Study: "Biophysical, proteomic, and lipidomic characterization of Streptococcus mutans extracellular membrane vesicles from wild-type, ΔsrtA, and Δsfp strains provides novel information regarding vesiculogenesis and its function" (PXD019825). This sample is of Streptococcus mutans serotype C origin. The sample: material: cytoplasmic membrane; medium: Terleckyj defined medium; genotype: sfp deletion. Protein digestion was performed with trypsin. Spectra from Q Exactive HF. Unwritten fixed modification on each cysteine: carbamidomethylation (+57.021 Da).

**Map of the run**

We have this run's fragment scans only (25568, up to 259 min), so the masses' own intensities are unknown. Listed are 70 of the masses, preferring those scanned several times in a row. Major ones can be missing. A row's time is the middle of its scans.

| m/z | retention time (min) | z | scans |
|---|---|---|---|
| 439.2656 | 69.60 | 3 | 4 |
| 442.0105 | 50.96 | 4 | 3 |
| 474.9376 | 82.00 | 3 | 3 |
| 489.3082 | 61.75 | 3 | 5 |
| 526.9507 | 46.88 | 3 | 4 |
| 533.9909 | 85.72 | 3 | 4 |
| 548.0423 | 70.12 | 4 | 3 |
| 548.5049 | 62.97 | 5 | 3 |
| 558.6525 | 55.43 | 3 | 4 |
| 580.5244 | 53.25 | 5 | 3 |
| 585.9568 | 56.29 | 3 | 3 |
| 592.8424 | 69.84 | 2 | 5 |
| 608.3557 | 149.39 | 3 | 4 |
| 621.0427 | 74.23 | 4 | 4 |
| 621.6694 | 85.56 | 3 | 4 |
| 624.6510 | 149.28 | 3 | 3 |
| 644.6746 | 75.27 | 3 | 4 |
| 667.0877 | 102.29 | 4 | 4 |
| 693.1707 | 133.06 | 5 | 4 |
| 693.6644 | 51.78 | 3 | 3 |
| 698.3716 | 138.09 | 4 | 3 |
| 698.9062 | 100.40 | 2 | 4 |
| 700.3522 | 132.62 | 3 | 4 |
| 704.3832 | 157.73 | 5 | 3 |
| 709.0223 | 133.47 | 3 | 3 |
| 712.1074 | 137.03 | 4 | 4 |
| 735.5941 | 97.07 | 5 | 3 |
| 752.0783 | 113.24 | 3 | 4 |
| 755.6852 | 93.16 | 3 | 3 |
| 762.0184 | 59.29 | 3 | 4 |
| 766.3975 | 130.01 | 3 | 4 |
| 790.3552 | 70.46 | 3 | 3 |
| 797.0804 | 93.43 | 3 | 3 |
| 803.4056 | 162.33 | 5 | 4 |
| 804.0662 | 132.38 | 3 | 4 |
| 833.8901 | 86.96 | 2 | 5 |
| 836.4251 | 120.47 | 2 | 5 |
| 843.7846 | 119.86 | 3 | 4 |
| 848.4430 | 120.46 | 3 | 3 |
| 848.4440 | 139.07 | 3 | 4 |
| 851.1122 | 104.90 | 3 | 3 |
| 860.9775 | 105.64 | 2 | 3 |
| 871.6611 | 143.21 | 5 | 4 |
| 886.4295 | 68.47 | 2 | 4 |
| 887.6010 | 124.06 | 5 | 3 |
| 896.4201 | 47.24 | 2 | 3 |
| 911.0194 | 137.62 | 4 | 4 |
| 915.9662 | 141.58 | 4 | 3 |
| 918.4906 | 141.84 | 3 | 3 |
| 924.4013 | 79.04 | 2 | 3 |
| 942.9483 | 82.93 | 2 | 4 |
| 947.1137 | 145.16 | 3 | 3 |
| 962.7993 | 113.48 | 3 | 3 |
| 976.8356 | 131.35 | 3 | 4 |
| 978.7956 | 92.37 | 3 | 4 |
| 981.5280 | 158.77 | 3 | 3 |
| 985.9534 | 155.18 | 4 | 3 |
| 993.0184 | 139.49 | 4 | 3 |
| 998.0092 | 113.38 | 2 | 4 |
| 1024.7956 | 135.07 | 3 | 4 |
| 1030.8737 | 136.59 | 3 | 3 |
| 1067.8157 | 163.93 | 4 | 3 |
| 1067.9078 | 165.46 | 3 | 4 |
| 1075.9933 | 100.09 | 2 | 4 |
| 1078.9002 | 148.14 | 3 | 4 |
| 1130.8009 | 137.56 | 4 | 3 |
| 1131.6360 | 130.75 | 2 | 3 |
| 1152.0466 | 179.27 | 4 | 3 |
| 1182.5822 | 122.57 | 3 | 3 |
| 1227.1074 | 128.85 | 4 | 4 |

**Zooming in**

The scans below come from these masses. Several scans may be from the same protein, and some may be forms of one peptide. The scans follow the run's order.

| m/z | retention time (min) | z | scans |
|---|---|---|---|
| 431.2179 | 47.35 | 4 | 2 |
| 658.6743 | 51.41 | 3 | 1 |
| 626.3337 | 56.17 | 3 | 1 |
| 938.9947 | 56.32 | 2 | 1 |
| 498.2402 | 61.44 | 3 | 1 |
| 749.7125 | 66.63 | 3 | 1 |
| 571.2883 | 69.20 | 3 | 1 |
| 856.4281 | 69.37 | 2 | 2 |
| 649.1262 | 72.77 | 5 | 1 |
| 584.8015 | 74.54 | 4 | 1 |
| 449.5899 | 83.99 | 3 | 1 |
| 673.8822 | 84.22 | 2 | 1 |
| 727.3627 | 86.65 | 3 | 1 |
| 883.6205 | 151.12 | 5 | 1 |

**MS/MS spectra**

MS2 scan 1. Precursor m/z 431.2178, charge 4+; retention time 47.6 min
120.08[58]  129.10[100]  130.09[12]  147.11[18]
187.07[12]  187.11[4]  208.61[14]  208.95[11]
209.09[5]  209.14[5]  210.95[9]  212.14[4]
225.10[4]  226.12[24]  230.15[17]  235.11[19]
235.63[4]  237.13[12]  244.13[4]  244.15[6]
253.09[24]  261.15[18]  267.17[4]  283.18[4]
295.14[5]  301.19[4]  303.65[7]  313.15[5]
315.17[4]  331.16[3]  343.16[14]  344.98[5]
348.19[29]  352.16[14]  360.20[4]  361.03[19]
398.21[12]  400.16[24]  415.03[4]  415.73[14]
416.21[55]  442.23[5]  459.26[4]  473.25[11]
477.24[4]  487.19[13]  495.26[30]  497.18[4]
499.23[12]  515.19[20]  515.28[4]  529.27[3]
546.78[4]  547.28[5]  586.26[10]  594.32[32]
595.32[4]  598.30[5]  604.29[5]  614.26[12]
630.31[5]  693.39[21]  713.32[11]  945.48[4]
Peak identities:
147.11,y1 +K
261.15,y2 +N
348.19,y3 +S
495.26,y4 +F
594.32,y5 +V
693.39,y6 +V
415.73,y7(2+) +H
945.48,y8 +D
473.25,y8(2+)
546.78,y9(2+) +F
604.29,y10(2+) +D
230.15,b2 +TK
301.19,b3 +A
416.21,b4 +D
208.61,b4(2+)
515.28,b5 +V
630.31,b6 +D
129.10,y1-18
130.09,y1-17
244.13,y2-17
331.16,y3-17
477.24,y4-18
212.14,b2-18
283.18,b3-18
398.21,b4-18
187.07,internal AD
209.14,internal HV-28
225.10,internal DH-28
235.11,internal FS
237.13,internal HV
253.09,internal DH
315.17,internal KAD
352.16,internal DHV
400.16,internal FDH
499.23,internal FDHV
515.19,internal DFDH
120.08,immonium F
547.28,y9(2+) M+1
Peptide: TKADVDFDHVVFSNK
Assignment confidence: confident, 99%
Source protein: Carbohydrate-binding domain-containing protein (SMU_63c, Q8DWI5)

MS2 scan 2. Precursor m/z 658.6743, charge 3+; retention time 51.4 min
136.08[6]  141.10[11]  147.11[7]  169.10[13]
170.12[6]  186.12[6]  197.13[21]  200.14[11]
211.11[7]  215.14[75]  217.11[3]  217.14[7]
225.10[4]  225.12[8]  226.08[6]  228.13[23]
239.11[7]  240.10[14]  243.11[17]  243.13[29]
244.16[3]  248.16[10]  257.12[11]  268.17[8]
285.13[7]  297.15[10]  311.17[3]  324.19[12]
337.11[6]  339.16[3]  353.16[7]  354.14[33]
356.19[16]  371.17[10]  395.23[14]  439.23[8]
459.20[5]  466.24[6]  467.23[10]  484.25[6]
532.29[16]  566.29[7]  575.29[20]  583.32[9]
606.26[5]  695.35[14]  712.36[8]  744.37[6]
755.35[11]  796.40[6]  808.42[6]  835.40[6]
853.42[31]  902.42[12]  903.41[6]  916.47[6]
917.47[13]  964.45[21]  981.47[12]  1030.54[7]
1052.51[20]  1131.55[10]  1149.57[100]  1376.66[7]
Peak identities:
147.11,y1 +K
248.16,y2 +T
395.23,y3 +F
532.29,y4 +H
695.35,y5 +Y
796.40,y6 +T
853.42,y7 +G
981.47,y8 +Q
1052.51,y9 +A
1149.57,y10 +P
575.29,y10(2+)
243.13,b2 +EI
712.36,b6
835.40,y7-18
964.45,y8-17
1131.55,y10-18
566.29,y10-18(2+)
744.37,y13-17(2+)
225.12,b2-18
324.19,b3-18
808.42,b7-17
215.14,a2
141.10,internal PA-28
169.10,internal PA
200.14,internal VQ-28
228.13,internal VQ
243.11,internal QN
257.12,internal QQ
285.13,internal HF
297.15,internal PAQ
356.19,internal VQQ
371.17,internal QQN
459.20,internal GTYH
484.25,internal QQNL
136.08,immonium Y
Peptide: EIVQQNLPAQGTYHFTK
Assignment confidence: confident, 99%
Source protein: Putative 40K cell wall protein (D4AHF2)

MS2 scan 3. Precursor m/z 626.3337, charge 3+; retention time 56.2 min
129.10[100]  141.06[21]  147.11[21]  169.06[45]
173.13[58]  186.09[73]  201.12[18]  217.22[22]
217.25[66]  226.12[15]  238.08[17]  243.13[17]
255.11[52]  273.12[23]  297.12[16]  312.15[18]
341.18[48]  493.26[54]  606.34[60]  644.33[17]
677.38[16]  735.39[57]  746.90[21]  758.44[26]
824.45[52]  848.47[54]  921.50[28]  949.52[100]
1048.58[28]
Peak identities:
147.11,y1 +K
493.26,y5
606.34,y6 +L
735.39,y7 +E
848.47,y8 +L
949.52,y9 +T
1048.58,y10 +V
186.09,b2 +AN
273.12,b3 +S
129.10,y1-18
201.12,y2-17
169.06,b2-17
255.11,b3-18
243.13,internal LE
Peptide: ANSLEADKVTLELSSTAK
Assignment confidence: confident, 99%
Source protein: Carbohydrate-binding domain-containing protein (SMU_63c, Q8DWI5)

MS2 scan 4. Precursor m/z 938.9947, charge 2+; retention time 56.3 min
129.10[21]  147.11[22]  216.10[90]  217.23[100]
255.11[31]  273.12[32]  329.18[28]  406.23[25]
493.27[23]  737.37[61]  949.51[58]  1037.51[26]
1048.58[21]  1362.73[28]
The same neutral mass as scan 3, in a different charge state and at about the same time. The peaks in common include scan 3's b3, y1, y5, y9 and y10.
Peak identities:
147.11,y1 +K
406.23,y4 +STA
493.27,y5 +S
949.51,y9
1048.58,y10 +V
1362.73,y13 +ADK
273.12,b3 +ANS
129.10,y1-18
255.11,b3-18
Peptide: ANSLEADKVTLELSSTAK
Assignment confidence: fairly confident, 90%
Source protein: Carbohydrate-binding domain-containing protein (SMU_63c, Q8DWI5)

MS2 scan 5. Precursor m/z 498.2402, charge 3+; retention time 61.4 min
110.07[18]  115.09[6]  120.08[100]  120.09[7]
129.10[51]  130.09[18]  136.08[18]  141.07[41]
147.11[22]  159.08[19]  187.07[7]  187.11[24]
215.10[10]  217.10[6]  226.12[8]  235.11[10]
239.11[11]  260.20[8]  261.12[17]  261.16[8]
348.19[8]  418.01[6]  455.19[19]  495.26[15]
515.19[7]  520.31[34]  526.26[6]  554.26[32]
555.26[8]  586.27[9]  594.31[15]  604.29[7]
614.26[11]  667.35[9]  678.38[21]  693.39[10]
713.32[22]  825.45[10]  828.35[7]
Relative to scan 1, this peptide measures about 229.14 Da lighter. Recurring here: scan 1's y1, y2, y3, y4, y6 and y10(2+). Shifted by that mass: that scan's b4 to 187.07 (b2 here).
Peak identities:
147.11,y1 +K
261.16,y2 +N
348.19,y3 +S
495.26,y4 +F
693.39,y6 +VV
604.29,y10(2+)
187.07,b2 +AD
129.10,y1-18
130.09,y1-17
159.08,a2
515.19,internal DFDH
110.07,immonium H
120.08,immonium F
Peptide: ADVDFDHVVFSNK
Assignment confidence: confident, 99%
Source protein: Carbohydrate-binding domain-containing protein (SMU_63c, Q8DWI5)
Probably co-isolated: THSEVLFSAPYLK, charge 3, m/z 497.93; its peaks: b2 239.11, y2 260.20, b4 455.19, y4 520.31, b6 667.35, y7 825.45

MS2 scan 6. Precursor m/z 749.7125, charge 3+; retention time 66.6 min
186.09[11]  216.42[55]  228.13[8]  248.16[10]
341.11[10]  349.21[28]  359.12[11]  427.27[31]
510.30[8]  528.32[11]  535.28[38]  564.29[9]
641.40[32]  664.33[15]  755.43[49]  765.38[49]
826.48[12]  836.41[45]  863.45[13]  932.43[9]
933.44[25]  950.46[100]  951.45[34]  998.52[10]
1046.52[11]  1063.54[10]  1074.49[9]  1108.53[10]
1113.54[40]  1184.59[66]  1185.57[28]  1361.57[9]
Peak identities:
248.16,y2 +TK
349.21,y3 +T
535.28,y4 +W
664.33,y5 +E
765.38,y6 +T
836.41,y7 +A
950.46,y8 +N
1063.54,y9 +I
427.27,b4
528.32,b5 +T
641.40,b6 +I
755.43,b7 +N
826.48,b8 +A
998.52,b10 +GD
1113.54,b11 +D
1184.59,b12 +A
933.44,y8-17
1046.52,y9-17
510.30,b5-18
186.09,internal GQ
228.13,internal IN
359.12,internal AGDD
Peptide: KGQITINAGDDAINATEWTTK
Assignment confidence: confident, 99%
Source protein: Carbohydrate-binding domain-containing protein (SMU_63c, Q8DWI5)

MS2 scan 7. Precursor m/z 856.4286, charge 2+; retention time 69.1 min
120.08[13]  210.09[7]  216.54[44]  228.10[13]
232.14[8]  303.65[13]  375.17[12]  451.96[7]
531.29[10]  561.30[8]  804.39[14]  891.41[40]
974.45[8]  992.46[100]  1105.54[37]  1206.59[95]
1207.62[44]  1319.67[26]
Peak identities:
232.14,y2 +GR
531.29,y5 +GIE
804.39,y8 +GSE
891.41,y9 +S
992.46,y10 +T
1105.54,y11 +I
1206.59,y12 +T
1319.67,y13 +I
974.45,y10-18
228.10,b3-18
375.17,b4-18
120.08,immonium F
Peptide: GSTFITITSGSEGIEGR
Assignment confidence: confident, 99%
Source protein: Carbohydrate-binding domain-containing protein (SMU_63c, Q8DWI5)

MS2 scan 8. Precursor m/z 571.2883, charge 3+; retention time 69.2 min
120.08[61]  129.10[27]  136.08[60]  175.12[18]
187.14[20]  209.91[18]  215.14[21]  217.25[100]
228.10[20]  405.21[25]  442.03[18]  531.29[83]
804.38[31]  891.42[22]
The same neutral mass as scan 7, at another charge and at about the same time. Recurring here: scan 7's y5, y8 and y9.
Peak identities:
175.12,y1 +R
531.29,y5
804.38,y8 +GSE
891.42,y9 +S
228.10,b3-18
187.14,internal IT-28
215.14,internal IT
120.08,immonium F
Peptide: GSTFITITSGSEGIEGR
Assignment confidence: fairly confident, 90%
Source protein: Carbohydrate-binding domain-containing protein (SMU_63c, Q8DWI5)

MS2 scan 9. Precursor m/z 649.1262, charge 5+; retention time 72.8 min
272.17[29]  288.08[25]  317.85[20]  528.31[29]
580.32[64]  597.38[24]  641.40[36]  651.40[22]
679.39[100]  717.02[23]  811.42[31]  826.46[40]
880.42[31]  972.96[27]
Peak identities:
597.38,y5
880.42,y15(2+)
972.96,y17(2+) +NA
528.31,b5
641.40,b6 +I
288.08,internal GDD
Peptide: KGQITINAGDDAINATEWTTKDDADLSHLK
Assignment confidence: tentative, 60%
Source protein: Carbohydrate-binding domain-containing protein (SMU_63c, Q8DWI5), if the peptide is right

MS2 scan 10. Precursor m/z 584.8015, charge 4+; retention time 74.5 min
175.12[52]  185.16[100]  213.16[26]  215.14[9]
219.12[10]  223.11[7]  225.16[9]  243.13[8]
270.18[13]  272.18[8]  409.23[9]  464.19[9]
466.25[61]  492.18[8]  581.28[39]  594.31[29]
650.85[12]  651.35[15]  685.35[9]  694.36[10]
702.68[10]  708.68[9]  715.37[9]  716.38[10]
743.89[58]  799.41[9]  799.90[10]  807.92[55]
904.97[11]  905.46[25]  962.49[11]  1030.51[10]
Peak identities:
175.12,y1 +R
594.31,y10(2+)
650.85,y11(2+) +I
743.89,y12(2+) +W
807.92,y13(2+) +Q
904.97,y15(2+) +GH
962.49,y16(2+) +D
708.68,y18(3+) +EA
213.16,b2 +VL
799.41,y13-17(2+)
185.16,a2
215.14,internal LE-28
243.13,internal LE
651.35,y11(2+) M+1
Peptide: VLEADGHQWISYVSYSGIRR
Assignment confidence: fairly confident, 90%
Source protein: Putative 40K cell wall protein (D4AHF2)
Probably co-isolated: ALHDNFSIKEGLM(ox)TTIHAYTGDQM(ox)VLDGPHR, charge 6, m/z 584.12; its peaks: y3 409.23, y4 466.25, y5 581.28, y6 694.36

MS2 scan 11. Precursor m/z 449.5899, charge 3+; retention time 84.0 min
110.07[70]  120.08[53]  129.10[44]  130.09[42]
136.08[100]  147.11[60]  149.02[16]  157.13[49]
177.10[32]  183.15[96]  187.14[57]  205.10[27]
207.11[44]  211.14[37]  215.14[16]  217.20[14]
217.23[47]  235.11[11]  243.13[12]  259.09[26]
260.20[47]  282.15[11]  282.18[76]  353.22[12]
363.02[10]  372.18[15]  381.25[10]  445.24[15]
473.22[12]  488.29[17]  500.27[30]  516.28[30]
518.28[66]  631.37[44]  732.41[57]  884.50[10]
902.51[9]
Peak identities:
147.11,y1 +K
260.20,y2 +L
518.28,y4 +EE
631.37,y5 +I
732.41,y6 +T
902.51,y8 +AV
235.11,b2 +YA
445.24,b4 +PI
516.28,b5 +A
129.10,y1-18
130.09,y1-17
500.27,y4-18
884.50,y8-18
207.11,a2
488.29,a5
183.15,internal PI-28
187.14,internal TI-28
211.14,internal PI
215.14,internal TI
243.13,internal IE
259.09,internal EE
282.18,internal API
353.22,internal APIA
372.18,internal IEE
473.22,internal TIEE
136.08,immonium Y
Peptide: YAPIAVTIEELK
Assignment confidence: confident, 99%
Source protein: Putative 40K cell wall protein (D4AHF2)

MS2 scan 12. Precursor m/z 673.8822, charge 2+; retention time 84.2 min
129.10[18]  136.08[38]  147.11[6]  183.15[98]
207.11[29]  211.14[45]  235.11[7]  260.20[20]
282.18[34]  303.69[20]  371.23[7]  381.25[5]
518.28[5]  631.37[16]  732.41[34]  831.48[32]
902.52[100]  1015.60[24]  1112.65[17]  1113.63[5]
The same neutral mass as scan 11, at another charge and at about the same time. Shared peaks include that scan's b2, y1, y2, y4, y5, y6 and y8.
Peak identities:
147.11,y1 +K
260.20,y2 +L
518.28,y4 +EE
631.37,y5 +I
732.41,y6 +T
831.48,y7 +V
902.52,y8 +A
1015.60,y9 +I
1112.65,y10 +P
235.11,b2 +YA
129.10,y1-18
371.23,y3-18
207.11,a2
183.15,internal PI-28
211.14,internal PI
282.18,internal API
381.25,internal PIAV
136.08,immonium Y
Peptide: YAPIAVTIEELK
Assignment confidence: confident, 99%
Source protein: Putative 40K cell wall protein (D4AHF2)

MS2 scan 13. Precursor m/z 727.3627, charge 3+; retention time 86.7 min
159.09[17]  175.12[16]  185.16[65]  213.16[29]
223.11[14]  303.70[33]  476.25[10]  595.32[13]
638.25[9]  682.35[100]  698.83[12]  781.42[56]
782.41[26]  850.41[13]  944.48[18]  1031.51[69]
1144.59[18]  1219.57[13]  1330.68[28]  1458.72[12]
Peak identities:
175.12,y1 +R
595.32,y5
682.35,y6 +S
781.42,y7 +V
944.48,y8 +Y
1031.51,y9 +S
1144.59,y10 +I
1330.68,y11 +W
1458.72,y12 +Q
213.16,b2 +VL
850.41,b8
1219.57,b11-17
185.16,a2
159.09,immonium W
Peptide: VLEADGHQWISYVSYSGIR
Assignment confidence: confident, 99%
Source protein: Putative 40K cell wall protein (D4AHF2)

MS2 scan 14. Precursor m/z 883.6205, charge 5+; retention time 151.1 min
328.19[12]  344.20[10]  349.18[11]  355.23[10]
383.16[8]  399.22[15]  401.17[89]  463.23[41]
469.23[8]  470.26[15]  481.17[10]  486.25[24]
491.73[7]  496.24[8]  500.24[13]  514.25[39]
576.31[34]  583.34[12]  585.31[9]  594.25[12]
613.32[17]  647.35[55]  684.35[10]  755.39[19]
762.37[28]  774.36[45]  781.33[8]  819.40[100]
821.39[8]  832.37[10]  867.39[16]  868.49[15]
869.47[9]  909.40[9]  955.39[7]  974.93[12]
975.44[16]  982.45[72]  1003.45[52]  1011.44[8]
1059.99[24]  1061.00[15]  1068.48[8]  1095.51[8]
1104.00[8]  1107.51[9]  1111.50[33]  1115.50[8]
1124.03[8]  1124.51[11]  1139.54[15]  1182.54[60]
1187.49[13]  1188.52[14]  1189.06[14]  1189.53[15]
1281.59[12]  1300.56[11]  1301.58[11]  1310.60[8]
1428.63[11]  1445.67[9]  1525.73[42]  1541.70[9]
Peak identities: none
Peptide: unassigned

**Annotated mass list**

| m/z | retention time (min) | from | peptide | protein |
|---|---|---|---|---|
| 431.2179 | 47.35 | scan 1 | TKADVDFDHVVFSNK | Carbohydrate-binding domain-containing protein (Q8DWI5) |
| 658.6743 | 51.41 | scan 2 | EIVQQNLPAQGTYHFTK | Putative 40K cell wall protein (D4AHF2) |
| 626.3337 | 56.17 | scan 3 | ANSLEADKVTLELSSTAK | Carbohydrate-binding domain-containing protein (Q8DWI5) |
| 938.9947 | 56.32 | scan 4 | ANSLEADKVTLELSSTAK | Carbohydrate-binding domain-containing protein (Q8DWI5) |
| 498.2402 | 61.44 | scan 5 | ADVDFDHVVFSNK | Carbohydrate-binding domain-containing protein (Q8DWI5) |
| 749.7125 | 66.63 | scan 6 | KGQITINAGDDAINATEWTTK | Carbohydrate-binding domain-containing protein (Q8DWI5) |
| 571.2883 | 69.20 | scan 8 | GSTFITITSGSEGIEGR | Carbohydrate-binding domain-containing protein (Q8DWI5) |
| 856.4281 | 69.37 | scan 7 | GSTFITITSGSEGIEGR | Carbohydrate-binding domain-containing protein (Q8DWI5) |
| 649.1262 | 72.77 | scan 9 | KGQITINAGDDAINATEWTTKDDADLSHLK (uncertain) | Carbohydrate-binding domain-containing protein (Q8DWI5), if the peptide is right |
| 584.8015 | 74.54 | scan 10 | VLEADGHQWISYVSYSGIRR | Putative 40K cell wall protein (D4AHF2) |
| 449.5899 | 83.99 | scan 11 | YAPIAVTIEELK | Putative 40K cell wall protein (D4AHF2) |
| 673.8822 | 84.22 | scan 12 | YAPIAVTIEELK | Putative 40K cell wall protein (D4AHF2) |
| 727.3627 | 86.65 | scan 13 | VLEADGHQWISYVSYSGIR | Putative 40K cell wall protein (D4AHF2) |
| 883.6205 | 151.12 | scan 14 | unassigned | - |

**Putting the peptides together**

- Scans 1, 3, 4, 5, 6, 7 and 8: 5 peptides of Carbohydrate-binding domain-containing protein (SMU_63c, Q8DWI5). These scans cover residues 293-310, 374-390, 396-416 and 537-551 of its 613 residues. Scan 9 may belong here too.
- Scans 2, 10, 11, 12 and 13: 4 peptides of Putative 40K cell wall protein (D4AHF2). These scans cover residues 224-255 and 258-274 of its 611 residues.